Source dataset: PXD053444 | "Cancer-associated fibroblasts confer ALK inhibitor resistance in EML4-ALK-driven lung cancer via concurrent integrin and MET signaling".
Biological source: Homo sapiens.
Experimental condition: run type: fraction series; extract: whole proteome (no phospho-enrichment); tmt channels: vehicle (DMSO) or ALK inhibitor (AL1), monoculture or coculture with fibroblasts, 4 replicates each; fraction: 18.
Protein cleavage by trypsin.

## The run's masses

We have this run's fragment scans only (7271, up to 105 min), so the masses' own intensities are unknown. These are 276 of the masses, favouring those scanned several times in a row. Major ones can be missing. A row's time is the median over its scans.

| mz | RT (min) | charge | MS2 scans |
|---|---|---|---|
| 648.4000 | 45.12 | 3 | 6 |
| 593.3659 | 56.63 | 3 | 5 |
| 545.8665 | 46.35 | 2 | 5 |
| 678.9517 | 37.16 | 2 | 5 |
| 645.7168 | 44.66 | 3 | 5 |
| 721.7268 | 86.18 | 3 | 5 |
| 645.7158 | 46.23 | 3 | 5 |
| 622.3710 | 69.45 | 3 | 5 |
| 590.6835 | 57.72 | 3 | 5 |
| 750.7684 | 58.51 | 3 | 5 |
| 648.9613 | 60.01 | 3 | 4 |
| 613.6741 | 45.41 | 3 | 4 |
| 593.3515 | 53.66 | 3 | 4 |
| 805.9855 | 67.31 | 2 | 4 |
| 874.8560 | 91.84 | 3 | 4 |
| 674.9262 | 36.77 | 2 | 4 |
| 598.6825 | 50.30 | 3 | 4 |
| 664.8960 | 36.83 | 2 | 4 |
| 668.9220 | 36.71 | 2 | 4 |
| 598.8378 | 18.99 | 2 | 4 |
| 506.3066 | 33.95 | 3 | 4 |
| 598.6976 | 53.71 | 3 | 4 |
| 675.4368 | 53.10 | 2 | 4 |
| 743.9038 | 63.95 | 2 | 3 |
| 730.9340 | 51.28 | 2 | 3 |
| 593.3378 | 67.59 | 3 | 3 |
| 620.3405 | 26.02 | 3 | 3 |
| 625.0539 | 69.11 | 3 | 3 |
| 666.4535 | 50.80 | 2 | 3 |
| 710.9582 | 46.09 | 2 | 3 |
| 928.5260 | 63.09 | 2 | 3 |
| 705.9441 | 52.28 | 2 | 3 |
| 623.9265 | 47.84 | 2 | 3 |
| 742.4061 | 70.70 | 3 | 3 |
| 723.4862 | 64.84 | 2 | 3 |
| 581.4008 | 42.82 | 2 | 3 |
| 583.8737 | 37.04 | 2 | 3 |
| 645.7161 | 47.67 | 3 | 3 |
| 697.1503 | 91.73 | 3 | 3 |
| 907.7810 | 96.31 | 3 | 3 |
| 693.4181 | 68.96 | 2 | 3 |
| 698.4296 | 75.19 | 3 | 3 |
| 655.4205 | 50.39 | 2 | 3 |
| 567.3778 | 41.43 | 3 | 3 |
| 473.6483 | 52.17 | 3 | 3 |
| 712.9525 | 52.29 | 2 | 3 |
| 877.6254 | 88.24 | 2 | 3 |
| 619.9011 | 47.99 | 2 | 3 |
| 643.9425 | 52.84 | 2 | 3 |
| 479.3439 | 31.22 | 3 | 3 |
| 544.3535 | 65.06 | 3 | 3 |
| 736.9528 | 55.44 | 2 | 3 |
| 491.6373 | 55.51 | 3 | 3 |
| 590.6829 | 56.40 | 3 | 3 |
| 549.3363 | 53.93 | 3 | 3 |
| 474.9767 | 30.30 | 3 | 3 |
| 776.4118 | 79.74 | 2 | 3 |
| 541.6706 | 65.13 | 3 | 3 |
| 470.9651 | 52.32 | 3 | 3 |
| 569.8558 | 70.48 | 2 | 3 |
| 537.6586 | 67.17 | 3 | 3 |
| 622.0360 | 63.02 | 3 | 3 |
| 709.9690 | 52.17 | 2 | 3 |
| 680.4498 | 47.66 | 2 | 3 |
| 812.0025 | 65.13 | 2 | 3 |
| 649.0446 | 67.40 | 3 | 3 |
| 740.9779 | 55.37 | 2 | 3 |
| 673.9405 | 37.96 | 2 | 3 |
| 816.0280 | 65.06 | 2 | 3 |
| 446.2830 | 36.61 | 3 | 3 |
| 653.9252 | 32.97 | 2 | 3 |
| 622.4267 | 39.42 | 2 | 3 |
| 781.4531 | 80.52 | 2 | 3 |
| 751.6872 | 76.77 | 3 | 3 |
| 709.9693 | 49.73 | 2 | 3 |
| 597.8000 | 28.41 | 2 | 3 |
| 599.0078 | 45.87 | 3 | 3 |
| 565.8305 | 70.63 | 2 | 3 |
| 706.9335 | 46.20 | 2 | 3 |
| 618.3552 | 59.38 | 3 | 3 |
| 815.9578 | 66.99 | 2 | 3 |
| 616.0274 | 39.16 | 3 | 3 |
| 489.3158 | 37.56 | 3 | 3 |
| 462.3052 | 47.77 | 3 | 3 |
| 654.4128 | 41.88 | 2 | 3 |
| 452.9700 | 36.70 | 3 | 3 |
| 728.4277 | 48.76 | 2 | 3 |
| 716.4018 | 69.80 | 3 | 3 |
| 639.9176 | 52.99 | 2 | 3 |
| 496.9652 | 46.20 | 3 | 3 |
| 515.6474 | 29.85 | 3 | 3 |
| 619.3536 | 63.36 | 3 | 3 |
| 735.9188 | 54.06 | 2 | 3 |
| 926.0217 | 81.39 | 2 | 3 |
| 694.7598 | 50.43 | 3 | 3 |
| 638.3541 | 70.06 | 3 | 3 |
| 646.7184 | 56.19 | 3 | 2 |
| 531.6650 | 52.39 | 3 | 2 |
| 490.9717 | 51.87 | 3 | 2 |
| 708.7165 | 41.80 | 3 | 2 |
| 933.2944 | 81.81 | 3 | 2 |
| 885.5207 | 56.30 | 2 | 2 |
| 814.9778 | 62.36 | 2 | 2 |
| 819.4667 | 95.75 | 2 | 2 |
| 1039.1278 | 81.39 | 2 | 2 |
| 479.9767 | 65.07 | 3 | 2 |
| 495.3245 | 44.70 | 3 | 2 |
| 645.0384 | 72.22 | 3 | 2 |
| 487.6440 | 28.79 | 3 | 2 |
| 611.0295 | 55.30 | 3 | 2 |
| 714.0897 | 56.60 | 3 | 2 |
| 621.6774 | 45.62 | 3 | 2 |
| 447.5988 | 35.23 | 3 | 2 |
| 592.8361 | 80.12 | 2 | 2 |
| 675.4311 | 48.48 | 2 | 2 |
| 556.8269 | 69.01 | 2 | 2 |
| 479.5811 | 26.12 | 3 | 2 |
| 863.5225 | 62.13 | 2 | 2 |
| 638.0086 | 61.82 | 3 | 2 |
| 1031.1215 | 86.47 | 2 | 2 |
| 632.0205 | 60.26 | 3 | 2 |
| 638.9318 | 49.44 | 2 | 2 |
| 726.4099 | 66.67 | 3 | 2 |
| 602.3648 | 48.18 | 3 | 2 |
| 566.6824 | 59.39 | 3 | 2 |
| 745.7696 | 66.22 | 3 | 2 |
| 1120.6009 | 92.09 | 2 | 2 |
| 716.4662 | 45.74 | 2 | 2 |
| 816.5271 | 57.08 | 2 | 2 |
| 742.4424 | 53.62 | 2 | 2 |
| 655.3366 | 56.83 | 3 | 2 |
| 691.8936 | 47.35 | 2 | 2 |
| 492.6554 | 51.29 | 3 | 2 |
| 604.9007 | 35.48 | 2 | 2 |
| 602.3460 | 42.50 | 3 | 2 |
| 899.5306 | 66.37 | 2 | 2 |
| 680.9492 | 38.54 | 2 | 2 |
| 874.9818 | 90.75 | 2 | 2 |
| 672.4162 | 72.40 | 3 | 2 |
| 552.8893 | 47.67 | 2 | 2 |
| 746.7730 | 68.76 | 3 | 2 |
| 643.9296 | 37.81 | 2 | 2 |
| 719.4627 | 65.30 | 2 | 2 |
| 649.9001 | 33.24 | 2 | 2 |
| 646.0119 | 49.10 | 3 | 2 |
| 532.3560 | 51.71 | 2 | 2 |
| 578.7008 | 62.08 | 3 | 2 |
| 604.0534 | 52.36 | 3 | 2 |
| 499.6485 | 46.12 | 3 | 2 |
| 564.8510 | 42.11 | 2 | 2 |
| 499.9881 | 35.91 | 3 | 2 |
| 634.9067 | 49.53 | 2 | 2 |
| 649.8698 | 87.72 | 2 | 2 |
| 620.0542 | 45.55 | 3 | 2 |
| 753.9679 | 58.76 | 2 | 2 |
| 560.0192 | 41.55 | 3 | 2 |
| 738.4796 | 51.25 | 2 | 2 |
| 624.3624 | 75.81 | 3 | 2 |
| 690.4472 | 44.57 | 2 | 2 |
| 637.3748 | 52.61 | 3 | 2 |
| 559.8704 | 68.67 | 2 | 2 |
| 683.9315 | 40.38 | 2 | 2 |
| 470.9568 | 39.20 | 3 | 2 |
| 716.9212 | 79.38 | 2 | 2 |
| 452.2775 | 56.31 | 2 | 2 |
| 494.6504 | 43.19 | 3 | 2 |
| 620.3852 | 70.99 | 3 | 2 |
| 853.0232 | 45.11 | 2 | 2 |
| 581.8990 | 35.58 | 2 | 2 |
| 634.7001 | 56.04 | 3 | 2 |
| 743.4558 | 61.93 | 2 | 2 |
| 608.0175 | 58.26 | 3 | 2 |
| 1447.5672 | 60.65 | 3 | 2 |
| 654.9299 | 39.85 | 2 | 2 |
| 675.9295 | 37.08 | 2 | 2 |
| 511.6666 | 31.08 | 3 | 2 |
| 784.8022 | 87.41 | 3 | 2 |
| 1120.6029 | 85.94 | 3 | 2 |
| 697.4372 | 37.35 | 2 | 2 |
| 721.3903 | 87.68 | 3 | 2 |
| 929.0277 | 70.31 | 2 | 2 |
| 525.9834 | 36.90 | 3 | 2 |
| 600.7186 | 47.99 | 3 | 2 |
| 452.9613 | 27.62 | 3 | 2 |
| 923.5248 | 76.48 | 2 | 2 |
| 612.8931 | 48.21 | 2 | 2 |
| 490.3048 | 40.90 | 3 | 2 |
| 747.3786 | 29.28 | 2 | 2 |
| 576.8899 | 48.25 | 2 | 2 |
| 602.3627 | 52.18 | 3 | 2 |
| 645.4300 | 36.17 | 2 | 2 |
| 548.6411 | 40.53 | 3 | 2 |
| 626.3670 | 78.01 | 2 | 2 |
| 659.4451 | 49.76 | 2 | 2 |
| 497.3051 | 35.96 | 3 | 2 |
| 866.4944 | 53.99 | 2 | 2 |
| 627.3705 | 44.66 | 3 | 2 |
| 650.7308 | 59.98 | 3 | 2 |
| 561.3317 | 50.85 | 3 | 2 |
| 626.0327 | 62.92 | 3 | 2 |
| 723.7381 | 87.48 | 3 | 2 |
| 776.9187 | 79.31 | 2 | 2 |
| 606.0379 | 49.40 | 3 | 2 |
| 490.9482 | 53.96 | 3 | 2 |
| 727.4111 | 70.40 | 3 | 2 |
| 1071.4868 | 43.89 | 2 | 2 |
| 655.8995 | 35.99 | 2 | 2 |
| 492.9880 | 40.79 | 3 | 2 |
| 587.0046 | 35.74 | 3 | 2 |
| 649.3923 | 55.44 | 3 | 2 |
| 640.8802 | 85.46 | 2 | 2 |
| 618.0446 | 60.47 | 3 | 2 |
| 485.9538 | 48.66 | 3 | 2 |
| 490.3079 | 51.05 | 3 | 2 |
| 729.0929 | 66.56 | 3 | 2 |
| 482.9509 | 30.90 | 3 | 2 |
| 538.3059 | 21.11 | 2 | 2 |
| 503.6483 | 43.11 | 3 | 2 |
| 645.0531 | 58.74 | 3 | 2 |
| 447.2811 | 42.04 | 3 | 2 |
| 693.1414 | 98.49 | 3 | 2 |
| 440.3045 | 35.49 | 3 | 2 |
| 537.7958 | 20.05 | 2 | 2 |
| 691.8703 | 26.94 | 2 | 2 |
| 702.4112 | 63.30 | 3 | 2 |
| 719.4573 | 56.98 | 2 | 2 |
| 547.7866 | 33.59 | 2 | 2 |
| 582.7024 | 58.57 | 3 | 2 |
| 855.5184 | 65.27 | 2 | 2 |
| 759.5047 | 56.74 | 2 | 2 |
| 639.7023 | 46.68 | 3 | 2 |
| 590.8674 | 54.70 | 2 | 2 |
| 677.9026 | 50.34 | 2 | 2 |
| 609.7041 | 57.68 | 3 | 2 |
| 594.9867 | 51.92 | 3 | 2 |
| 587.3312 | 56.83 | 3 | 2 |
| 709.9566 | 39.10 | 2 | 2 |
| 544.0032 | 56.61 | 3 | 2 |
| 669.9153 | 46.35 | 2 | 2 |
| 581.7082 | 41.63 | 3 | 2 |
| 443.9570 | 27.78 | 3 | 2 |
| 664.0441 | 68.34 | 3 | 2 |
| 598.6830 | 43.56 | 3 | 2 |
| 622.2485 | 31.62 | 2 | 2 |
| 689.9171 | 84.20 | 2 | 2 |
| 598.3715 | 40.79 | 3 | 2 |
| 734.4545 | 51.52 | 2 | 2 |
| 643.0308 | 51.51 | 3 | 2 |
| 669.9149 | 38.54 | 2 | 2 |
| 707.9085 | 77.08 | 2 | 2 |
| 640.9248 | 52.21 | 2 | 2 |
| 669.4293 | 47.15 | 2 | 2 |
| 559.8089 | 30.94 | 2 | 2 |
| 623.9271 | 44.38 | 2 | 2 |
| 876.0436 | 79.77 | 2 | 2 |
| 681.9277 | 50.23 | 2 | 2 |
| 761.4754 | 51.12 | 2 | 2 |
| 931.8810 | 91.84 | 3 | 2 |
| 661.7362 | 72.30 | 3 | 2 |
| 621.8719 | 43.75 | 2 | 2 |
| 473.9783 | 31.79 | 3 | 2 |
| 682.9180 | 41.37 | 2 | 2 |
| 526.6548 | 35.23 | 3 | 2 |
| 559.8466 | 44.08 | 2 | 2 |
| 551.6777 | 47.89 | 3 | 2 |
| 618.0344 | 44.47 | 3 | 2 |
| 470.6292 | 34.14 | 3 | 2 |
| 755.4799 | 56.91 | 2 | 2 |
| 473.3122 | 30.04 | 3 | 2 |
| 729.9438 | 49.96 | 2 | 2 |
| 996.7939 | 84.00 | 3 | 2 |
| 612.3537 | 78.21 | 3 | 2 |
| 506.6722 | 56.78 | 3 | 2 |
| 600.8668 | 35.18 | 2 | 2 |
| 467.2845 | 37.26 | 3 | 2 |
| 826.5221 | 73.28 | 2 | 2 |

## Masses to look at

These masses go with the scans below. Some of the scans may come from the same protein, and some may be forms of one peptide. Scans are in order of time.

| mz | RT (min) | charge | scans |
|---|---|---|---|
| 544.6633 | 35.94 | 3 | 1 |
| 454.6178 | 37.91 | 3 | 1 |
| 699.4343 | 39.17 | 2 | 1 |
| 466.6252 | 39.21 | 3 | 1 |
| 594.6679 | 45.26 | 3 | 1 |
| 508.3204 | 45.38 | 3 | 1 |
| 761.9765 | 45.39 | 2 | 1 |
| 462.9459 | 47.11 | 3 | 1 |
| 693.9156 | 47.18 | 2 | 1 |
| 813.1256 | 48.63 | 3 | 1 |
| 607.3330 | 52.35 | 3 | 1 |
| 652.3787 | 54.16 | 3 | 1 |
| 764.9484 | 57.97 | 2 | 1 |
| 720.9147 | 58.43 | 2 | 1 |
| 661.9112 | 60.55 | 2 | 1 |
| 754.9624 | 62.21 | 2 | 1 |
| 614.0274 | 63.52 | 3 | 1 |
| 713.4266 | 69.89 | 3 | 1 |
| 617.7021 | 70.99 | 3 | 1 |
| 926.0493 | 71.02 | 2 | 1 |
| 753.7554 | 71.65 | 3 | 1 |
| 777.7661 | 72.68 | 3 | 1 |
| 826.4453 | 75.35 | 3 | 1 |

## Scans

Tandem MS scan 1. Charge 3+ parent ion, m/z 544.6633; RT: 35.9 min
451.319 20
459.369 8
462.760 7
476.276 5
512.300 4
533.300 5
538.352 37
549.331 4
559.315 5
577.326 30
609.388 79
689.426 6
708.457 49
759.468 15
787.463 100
Top candidate: (+304.21)-GNTPLHVASK(+304.21)
Confidence: 99%
Protein: ARF GTPase-activating protein GIT2 (GIT2, Q14161)
Fragment ions:
451.32  y(1)
538.35  y(2)
609.39  y(3)
708.46  y(4)
476.28  b(2)
577.33  b(3)
787.46  b(5)
462.76  b(6) 2+
512.30  b(7) 2+
559.32  b(3)-H2O
549.33  a(3)
759.47  a(5)

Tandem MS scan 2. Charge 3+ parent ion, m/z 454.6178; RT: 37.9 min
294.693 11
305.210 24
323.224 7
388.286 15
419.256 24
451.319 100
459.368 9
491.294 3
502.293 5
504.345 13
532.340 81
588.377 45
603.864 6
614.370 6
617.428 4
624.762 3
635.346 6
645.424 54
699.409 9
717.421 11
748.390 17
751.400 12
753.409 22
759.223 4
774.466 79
Top candidate: (+304.21)-GGLLEHK(+304.21)
Confidence: 99%
Protein: Mannosyl-oligosaccharide 1,2-alpha-mannosidase IA (MAN1A1, P33908)
Fragment ions:
451.32  y(1)
588.38  y(2)
294.69  y(2) 2+
717.42  y(3)
419.26  b(2)
532.34  b(3)
645.42  b(4)
774.47  b(5)
699.41  y(3)-H2O
504.35  a(3)
617.43  a(4)

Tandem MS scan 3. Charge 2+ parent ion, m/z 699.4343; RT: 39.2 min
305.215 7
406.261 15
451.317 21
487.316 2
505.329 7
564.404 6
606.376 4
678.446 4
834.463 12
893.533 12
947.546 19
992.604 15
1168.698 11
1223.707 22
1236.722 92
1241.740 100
Top candidate: (+304.21)-TVTNNLK(+304.21)
Confidence: 99%
Protein: Tropomyosin alpha-1 chain (TPM1, P09493)
Fragment ions:
451.32  y(1)
564.40  y(2)
678.45  y(3)
893.53  y(5)
992.60  y(6)
406.26  b(1)
505.33  b(2)
606.38  b(3)
834.46  b(5)
947.55  b(6)
487.32  b(2)-H2O
305.22  tag ion

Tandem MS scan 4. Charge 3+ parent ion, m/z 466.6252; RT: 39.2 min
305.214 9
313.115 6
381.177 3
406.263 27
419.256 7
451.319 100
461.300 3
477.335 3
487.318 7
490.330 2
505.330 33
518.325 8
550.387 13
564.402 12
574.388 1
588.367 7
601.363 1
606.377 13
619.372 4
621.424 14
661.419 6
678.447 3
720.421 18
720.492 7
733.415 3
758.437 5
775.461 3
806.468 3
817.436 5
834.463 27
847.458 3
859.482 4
Same neutral mass as scan 3, at another charge and at about the same time. The peaks in common include scan 3's b(1), b(2), b(3), b(5), y(1), y(2) and y(3).
Top candidate: (+304.21)-TVTNNLK(+304.21)
Confidence: 99%
Protein: Tropomyosin alpha-1 chain (TPM1, P09493)
Fragment ions:
451.32  y(1)
564.40  y(2)
678.45  y(3)
406.26  b(1)
505.33  b(2)
606.38  b(3)
720.42  b(4)
834.46  b(5)
661.42  y(3)-NH3
775.46  y(4)-NH3
487.32  b(2)-H2O
588.37  b(3)-H2O
817.44  b(5)-NH3
477.34  a(2)
806.47  a(5)
305.21  tag ion

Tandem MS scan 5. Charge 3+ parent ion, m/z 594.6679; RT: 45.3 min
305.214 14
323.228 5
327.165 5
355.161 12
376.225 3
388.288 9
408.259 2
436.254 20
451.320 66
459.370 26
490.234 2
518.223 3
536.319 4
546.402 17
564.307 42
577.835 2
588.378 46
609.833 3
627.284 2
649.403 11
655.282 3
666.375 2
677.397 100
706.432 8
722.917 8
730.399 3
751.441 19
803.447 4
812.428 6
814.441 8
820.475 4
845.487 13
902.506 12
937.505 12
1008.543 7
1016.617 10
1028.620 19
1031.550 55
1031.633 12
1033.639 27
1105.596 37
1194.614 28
Top candidate: (+304.21)-MQLPAGEYHK(+304.21)
Confidence: 99%
Protein: Vitamin K-dependent gamma-carboxylase (GGCX, P38435)
Fragment ions:
451.32  y(1)
588.38  y(2)
751.44  y(3)
376.23  y(3) 2+
937.51  y(5)
1008.54  y(6)
1105.60  y(7)
436.25  b(1)
677.40  b(3)
845.49  b(5)
902.51  b(6)
1031.55  b(7)
1194.61  b(8)
408.26  a(1)
536.32  a(2)
649.40  a(3)
355.16  int. PAGE
518.22  int. PAGEY
655.28  int. PAGEYH
305.21  tag ion

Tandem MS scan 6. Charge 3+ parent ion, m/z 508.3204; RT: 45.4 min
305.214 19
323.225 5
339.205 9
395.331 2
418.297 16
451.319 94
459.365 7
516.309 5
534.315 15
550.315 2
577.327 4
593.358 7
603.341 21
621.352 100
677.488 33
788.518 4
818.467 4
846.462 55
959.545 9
Top candidate: (+304.21)-QTSPQLLK(+304.21)
Confidence: 98%
Protein: Probable E3 ubiquitin-protein ligase HERC4 (HERC4, Q5GLZ8)
Fragment ions:
451.32  y(1)
677.49  y(3)
534.32  b(2)
621.35  b(3)
846.46  b(5)
959.55  b(6)
788.52  y(4)-NH3
516.31  b(2)-H2O
603.34  b(3)-H2O
593.36  a(3)
818.47  a(5)
305.21  tag ion

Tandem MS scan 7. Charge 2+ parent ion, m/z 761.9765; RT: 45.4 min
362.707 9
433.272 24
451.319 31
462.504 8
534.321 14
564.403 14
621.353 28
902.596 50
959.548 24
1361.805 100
Same neutral mass as scan 6, at another charge and at about the same time. The peaks in common include that scan's b(2), b(3), b(6) and y(1).
Top candidate: (+304.21)-QTSPQLLK(+304.21)
Confidence: 99%
Protein: Probable E3 ubiquitin-protein ligase HERC4 (HERC4, Q5GLZ8)
Fragment ions:
451.32  y(1)
564.40  y(2)
902.60  y(5)
433.27  b(1)
534.32  b(2)
621.35  b(3)
959.55  b(6)

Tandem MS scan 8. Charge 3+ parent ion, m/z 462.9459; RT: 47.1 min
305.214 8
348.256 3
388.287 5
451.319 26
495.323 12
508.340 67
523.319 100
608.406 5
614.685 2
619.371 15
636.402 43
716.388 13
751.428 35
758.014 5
Top candidate: (+304.21)-AFIDQGK(+304.21)
Confidence: 99%
Protein: GTP:AMP phosphotransferase AK3, mitochondrial (AK3, Q9UIJ7)
Fragment ions:
451.32  y(1)
508.34  y(2)
523.32  b(2)
636.40  b(3)
751.43  b(4)
619.37  y(3)-NH3
348.26  a(1)
495.32  a(2)
608.41  a(3)
305.21  tag ion

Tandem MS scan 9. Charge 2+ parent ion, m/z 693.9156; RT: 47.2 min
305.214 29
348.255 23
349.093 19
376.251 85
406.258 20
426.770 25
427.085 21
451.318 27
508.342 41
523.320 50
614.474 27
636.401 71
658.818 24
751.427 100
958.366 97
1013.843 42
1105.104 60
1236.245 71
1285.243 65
The same neutral mass as scan 8, at another charge and at about the same time. Recurring here: scan 8's b(2), b(3), b(4), y(1) and y(2).
Top candidate: (+304.21)-AFIDQGK(+304.21)
Confidence: 99%
Protein: GTP:AMP phosphotransferase AK3, mitochondrial (AK3, Q9UIJ7)
Fragment ions:
451.32  y(1)
508.34  y(2)
376.25  b(1)
523.32  b(2)
636.40  b(3)
751.43  b(4)
348.26  a(1)
305.21  tag ion

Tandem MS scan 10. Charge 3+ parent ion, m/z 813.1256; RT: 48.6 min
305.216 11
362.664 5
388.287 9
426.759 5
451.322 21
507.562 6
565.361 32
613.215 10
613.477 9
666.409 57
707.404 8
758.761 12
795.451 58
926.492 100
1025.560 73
Top candidate: (+304.21)-K(+304.21)TETMNVVMETNK(+304.21)
Confidence: 99%
Protein: Nucleoprotein TPR (TPR, P12270)
Fragment ions:
451.32  y(1)
565.36  y(2)
666.41  y(3)
795.45  y(4)
926.49  y(5)
1025.56  y(6)
305.22  tag ion

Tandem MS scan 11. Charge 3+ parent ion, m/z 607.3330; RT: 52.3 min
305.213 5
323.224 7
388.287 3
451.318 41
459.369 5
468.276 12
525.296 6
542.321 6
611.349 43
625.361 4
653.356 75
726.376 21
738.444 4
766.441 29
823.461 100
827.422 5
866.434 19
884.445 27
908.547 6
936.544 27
Top candidate: (+304.21)-YGQLGLGTDC(+57.02)K(+304.21)
Confidence: 99%
Protein: Probable E3 ubiquitin-protein ligase HERC4 (HERC4, Q5GLZ8)
Fragment ions:
451.32  y(1)
611.35  y(2)
726.38  y(3)
827.42  y(4)
884.45  y(5)
468.28  b(1)
525.30  b(2)
653.36  b(3)
766.44  b(4)
823.46  b(5)
936.54  b(6)
866.43  y(5)-H2O
625.36  a(3)
738.44  a(4)
908.55  a(6)
305.21  tag ion

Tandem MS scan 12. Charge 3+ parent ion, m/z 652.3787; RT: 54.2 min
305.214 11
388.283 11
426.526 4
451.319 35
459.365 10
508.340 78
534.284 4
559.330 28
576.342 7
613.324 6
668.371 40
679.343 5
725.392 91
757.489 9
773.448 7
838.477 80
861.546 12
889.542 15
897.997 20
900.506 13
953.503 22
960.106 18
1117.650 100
Top candidate: (+304.21)-RDITVLDLGC(+57.02)GK(+304.21)
Confidence: 99%
Protein: mRNA cap guanine-N(7) methyltransferase (RNMT, O43148)
Fragment ions:
451.32  y(1)
508.34  y(2)
668.37  y(3)
725.39  y(4)
838.48  y(5)
953.50  y(6)
576.34  b(2)
889.54  b(5)
1117.65  b(7)
559.33  b(7) 2+
773.45  b(4)-NH3
861.55  a(5)
305.21  tag ion

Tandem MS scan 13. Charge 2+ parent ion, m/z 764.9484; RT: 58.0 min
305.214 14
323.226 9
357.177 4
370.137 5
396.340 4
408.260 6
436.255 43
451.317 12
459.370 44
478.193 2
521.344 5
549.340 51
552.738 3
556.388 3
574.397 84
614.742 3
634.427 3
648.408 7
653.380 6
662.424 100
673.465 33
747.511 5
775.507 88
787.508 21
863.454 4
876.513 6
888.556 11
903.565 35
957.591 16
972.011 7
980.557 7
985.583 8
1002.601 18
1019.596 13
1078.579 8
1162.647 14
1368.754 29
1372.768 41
Top candidate: (+304.21)-MLVLDSDK(+304.21)
Confidence: 90%
Protein: Mitogen-activated protein kinase 14 (MAPK14, Q16539)
Fragment ions:
451.32  y(1)
653.38  y(3)
980.56  y(6)
436.26  b(1)
549.34  b(2)
648.41  b(3)
876.51  b(5)
1078.58  b(7)
408.26  a(1)
521.34  a(2)
305.21  tag ion

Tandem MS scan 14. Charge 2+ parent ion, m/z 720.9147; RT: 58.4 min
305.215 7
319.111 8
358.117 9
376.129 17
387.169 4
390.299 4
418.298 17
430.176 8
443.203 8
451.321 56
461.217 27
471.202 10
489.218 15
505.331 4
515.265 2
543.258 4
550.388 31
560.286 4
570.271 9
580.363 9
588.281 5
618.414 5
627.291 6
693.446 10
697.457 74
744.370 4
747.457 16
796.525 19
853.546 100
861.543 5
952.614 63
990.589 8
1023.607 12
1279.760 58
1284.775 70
Top candidate: C(+57.02)GTGIVGVFVK(+304.21)
Confidence: 99%
Protein: PDZ and LIM domain protein 1 (PDLIM1, O00151)
Fragment ions:
451.32  y(1)
550.39  y(2)
697.46  y(3)
796.53  y(4)
853.55  y(5)
952.61  y(6)
319.11  b(3)
376.13  b(4)
489.22  b(5)
588.28  b(6)
744.37  b(8)
358.12  b(4)-H2O
471.20  b(5)-H2O
570.27  b(6)-H2O
627.29  b(7)-H2O
461.22  a(5)
560.29  a(6)
305.22  tag ion

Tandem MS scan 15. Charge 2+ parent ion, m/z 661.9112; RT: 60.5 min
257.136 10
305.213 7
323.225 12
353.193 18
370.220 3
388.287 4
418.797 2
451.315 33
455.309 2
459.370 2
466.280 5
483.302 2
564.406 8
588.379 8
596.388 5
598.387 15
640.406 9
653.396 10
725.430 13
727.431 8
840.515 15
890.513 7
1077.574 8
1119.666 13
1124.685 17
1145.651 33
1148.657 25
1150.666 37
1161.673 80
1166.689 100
Top candidate: RGLVGIEFK(+304.21)
Confidence: 99%
Protein: Desmoplakin (DSP, P15924)
Fragment ions:
451.32  y(1)
598.39  y(2)
727.43  y(3)
840.52  y(4)
483.30  b(5)
596.39  b(6)
725.43  b(7)
466.28  b(5)-NH3
455.31  a(5)
653.40  p-NH3 2+
305.21  tag ion

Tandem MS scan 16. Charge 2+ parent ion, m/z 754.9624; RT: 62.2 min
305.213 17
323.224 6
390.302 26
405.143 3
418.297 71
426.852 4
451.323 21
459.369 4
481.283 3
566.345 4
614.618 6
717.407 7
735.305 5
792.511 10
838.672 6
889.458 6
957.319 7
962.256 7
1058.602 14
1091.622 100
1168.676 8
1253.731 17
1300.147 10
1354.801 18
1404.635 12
Top candidate: (+304.21)-IPSDLLDK(+304.21)
Confidence: 95%
Protein: GRB10-interacting GYF protein 2 (GIGYF2, Q6Y7W6)
Fragment ions:
451.32  y(1)
566.35  y(2)
792.51  y(4)
1091.62  y(7)
418.30  b(1)
717.41  b(4)
1058.60  b(7)
390.30  a(1)
305.21  tag ion

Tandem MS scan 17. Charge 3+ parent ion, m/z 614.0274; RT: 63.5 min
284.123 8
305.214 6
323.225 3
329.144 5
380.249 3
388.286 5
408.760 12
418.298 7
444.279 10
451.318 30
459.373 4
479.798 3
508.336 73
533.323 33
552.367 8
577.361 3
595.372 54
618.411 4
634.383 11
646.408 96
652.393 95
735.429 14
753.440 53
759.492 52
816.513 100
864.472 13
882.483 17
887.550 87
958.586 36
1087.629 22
Top candidate: (+304.21)-LDILGAAETGSGK(+304.21)
Confidence: 99%
Protein: ATP-dependent RNA helicase DDX24 (DDX24, Q9GZR7)
Fragment ions:
451.32  y(1)
508.34  y(2)
595.37  y(3)
652.39  y(4)
753.44  y(5)
882.48  y(6)
418.30  b(1)
533.32  b(2)
646.41  b(3)
759.49  b(4)
816.51  b(5)
887.55  b(6)
958.59  b(7)
1087.63  b(8)
577.36  y(3)-H2O
634.38  y(4)-H2O
735.43  y(5)-H2O
864.47  y(6)-H2O
618.41  a(3)
329.14  int. GAAE
305.21  tag ion

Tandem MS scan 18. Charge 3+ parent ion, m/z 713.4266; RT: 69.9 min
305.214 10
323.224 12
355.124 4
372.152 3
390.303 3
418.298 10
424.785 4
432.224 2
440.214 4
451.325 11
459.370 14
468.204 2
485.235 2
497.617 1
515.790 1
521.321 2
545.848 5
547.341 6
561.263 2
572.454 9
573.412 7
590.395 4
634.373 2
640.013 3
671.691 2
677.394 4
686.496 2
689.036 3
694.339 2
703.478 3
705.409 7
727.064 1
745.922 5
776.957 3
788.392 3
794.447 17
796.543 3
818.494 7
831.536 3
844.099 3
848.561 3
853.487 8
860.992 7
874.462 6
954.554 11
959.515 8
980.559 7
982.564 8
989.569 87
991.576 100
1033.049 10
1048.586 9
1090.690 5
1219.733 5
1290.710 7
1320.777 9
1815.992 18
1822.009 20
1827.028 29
Top candidate: (+304.21)-LESALTELEQLRK(+304.21)
Confidence: 99%
Protein: Nucleoprotein TPR (TPR, P12270)
Fragment ions:
848.56  y(4)
424.79  y(4) 2+
1090.69  y(6)
545.85  y(6) 2+
1219.73  y(7)
1320.78  y(8)
860.99  y(12) 2+
418.30  b(1)
547.34  b(2)
634.37  b(3)
705.41  b(4)
818.49  b(5)
1048.59  b(7)
1290.71  b(9)
590.40  y(2)-NH3
703.48  y(3)-NH3
831.54  y(4)-NH3
390.30  a(1)
305.21  tag ion

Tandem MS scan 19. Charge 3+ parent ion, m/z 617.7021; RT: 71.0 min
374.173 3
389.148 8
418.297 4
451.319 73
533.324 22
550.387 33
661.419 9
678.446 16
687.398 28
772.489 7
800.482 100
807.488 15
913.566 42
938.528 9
Top candidate: (+304.21)-LDPGLIMEQVK(+304.21)
Confidence: 99%
Protein: Mitochondrial import inner membrane translocase subunit Tim13 (TIMM13, Q9Y5L4)
Fragment ions:
451.32  y(1)
550.39  y(2)
678.45  y(3)
807.49  y(4)
938.53  y(5)
418.30  b(1)
533.32  b(2)
687.40  b(4)
800.48  b(5)
913.57  b(6)
661.42  y(3)-NH3
772.49  a(5)
374.17  int. IME
389.15  int. MEQ

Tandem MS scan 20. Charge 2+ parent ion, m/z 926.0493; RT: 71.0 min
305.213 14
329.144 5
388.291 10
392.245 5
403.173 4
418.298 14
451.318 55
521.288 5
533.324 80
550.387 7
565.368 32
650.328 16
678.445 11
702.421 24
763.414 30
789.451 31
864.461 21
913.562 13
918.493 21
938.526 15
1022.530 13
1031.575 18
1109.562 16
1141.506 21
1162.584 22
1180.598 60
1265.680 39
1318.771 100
Same neutral mass as scan 19, in a different charge state and at about the same time. Shared peaks include scan 19's b(1), b(2), b(6), y(1), y(2), y(3) and y(5).
Top candidate: (+304.21)-LDPGLIMEQVK(+304.21)
Confidence: 99%
Protein: Mitochondrial import inner membrane translocase subunit Tim13 (TIMM13, Q9Y5L4)
Fragment ions:
451.32  y(1)
550.39  y(2)
678.45  y(3)
938.53  y(5)
1318.77  y(9)
418.30  b(1)
533.32  b(2)
913.56  b(6)
305.21  tag ion

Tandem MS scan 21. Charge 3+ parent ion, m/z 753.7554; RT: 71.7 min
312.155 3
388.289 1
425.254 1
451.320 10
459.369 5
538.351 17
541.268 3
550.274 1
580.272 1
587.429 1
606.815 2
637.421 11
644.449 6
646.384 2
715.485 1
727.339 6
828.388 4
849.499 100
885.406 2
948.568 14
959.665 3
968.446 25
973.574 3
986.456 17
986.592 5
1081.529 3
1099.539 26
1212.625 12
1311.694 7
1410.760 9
Top candidate: (+304.21)-C(+57.02)DFTGTLIVVPDVSK(+304.21)
Confidence: 99%
Protein: DNA replication licensing factor MCM6 (MCM6, Q14566)
Fragment ions:
451.32  y(1)
538.35  y(2)
637.42  y(3)
849.50  y(5)
425.25  y(5) 2+
948.57  y(6)
580.27  b(2)
727.34  b(3)
828.39  b(4)
885.41  b(5)
986.46  b(6)
1099.54  b(7)
1212.63  b(8)
1311.69  b(9)
1410.76  b(10)
968.45  b(6)-H2O
1081.53  b(7)-H2O
312.16  int. VPD

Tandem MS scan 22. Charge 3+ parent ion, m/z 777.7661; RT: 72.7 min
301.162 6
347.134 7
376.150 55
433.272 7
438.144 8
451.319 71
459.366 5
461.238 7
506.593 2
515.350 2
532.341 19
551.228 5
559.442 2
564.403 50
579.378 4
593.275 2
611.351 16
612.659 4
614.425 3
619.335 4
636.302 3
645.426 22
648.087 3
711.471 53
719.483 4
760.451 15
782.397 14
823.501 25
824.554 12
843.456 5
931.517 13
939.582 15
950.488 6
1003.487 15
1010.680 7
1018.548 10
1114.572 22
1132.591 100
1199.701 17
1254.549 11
Top candidate: (+304.21)-QVLDGNSNPYDIFLK(+304.21)
Confidence: 99%
Protein: Discoidin domain-containing receptor 2 (DDR2, Q16832)
Fragment ions:
451.32  y(1)
564.40  y(2)
711.47  y(3)
824.55  y(4)
939.58  y(5)
1199.70  y(7)
433.27  b(1)
532.34  b(2)
645.43  b(3)
760.45  b(4)
931.52  b(6)
1018.55  b(7)
1132.59  b(8)
1114.57  b(8)-H2O
376.15  int. PYD
636.30  int. PYDIF

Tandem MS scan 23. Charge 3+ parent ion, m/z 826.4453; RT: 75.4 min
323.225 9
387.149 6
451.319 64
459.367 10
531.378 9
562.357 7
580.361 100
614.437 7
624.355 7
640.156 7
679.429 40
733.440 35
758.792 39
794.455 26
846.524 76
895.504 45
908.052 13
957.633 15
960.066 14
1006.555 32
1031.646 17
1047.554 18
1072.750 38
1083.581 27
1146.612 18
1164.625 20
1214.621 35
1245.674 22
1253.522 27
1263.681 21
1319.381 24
Top candidate: (+304.21)-LLSDLC(+57.02)GTVMSTTDVEK(+304.21)
Confidence: 99%
Protein: Programmed cell death protein 4 (PDCD4, Q53EL6)
Fragment ions:
451.32  y(1)
580.36  y(2)
679.43  y(3)
794.46  y(4)
895.50  y(5)
1083.58  y(7)
1214.62  y(8)
531.38  b(2)
733.44  b(4)
846.52  b(5)
1006.56  b(6)
1164.63  b(8)
1263.68  b(9)
1146.61  b(8)-H2O
1245.67  b(9)-H2O

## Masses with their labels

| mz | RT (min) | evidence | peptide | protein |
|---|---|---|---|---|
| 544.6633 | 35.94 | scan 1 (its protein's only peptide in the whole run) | (+304.21)-GNTPLHVASK(+304.21) | GIT2 (rests on one peptide) |
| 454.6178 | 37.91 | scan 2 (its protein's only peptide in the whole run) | (+304.21)-GGLLEHK(+304.21) | MAN1A1 (rests on one peptide) |
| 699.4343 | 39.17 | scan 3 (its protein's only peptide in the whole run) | (+304.21)-TVTNNLK(+304.21) | TPM1 (rests on one peptide) |
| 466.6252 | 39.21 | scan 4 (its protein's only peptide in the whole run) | (+304.21)-TVTNNLK(+304.21) | TPM1 (rests on one peptide) |
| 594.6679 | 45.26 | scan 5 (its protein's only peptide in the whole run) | (+304.21)-MQLPAGEYHK(+304.21) | GGCX (rests on one peptide) |
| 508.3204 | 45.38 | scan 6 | (+304.21)-QTSPQLLK(+304.21) | HERC4 |
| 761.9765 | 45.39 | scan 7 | (+304.21)-QTSPQLLK(+304.21) | HERC4 |
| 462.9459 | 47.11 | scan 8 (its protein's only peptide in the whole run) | (+304.21)-AFIDQGK(+304.21) | AK3 (rests on one peptide) |
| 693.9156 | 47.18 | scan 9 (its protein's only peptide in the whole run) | (+304.21)-AFIDQGK(+304.21) | AK3 (rests on one peptide) |
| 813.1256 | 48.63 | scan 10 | (+304.21)-K(+304.21)TETMNVVMETNK(+304.21) | TPR |
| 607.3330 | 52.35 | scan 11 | (+304.21)-YGQLGLGTDC(+57.02)K(+304.21) | HERC4 |
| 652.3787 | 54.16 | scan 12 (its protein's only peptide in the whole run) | (+304.21)-RDITVLDLGC(+57.02)GK(+304.21) | RNMT (rests on one peptide) |
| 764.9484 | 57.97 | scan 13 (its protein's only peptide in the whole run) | (+304.21)-MLVLDSDK(+304.21) | MAPK14 (rests on one peptide) |
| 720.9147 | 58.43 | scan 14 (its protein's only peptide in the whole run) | C(+57.02)GTGIVGVFVK(+304.21) | PDLIM1 (rests on one peptide) |
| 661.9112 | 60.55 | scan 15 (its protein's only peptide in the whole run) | RGLVGIEFK(+304.21) | DSP (rests on one peptide) |
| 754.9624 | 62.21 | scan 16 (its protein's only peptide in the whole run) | (+304.21)-IPSDLLDK(+304.21) | GIGYF2 (rests on one peptide) |
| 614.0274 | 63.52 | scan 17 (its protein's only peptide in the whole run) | (+304.21)-LDILGAAETGSGK(+304.21) | DDX24 (rests on one peptide) |
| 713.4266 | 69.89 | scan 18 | (+304.21)-LESALTELEQLRK(+304.21) | TPR |
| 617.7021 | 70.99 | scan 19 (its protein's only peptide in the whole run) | (+304.21)-LDPGLIMEQVK(+304.21) | TIMM13 (rests on one peptide) |
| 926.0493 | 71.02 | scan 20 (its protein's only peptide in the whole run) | (+304.21)-LDPGLIMEQVK(+304.21) | TIMM13 (rests on one peptide) |
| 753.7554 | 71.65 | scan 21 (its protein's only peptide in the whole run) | (+304.21)-C(+57.02)DFTGTLIVVPDVSK(+304.21) | MCM6 (rests on one peptide) |
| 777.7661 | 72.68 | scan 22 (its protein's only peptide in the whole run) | (+304.21)-QVLDGNSNPYDIFLK(+304.21) | DDR2 (rests on one peptide) |
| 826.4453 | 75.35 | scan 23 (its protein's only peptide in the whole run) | (+304.21)-LLSDLC(+57.02)GTVMSTTDVEK(+304.21) | PDCD4 (rests on one peptide) |

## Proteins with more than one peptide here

- Scans 6, 7 and 11: 2 peptides of Probable E3 ubiquitin-protein ligase HERC4 (HERC4, Q5GLZ8). These scans cover residues 166-176 and 178-185 of its 1057 residues.
- Scans 10 and 18: 2 peptides of Nucleoprotein TPR (TPR, P12270). These scans cover residues 583-595 and 1265-1277 of its 2363 residues.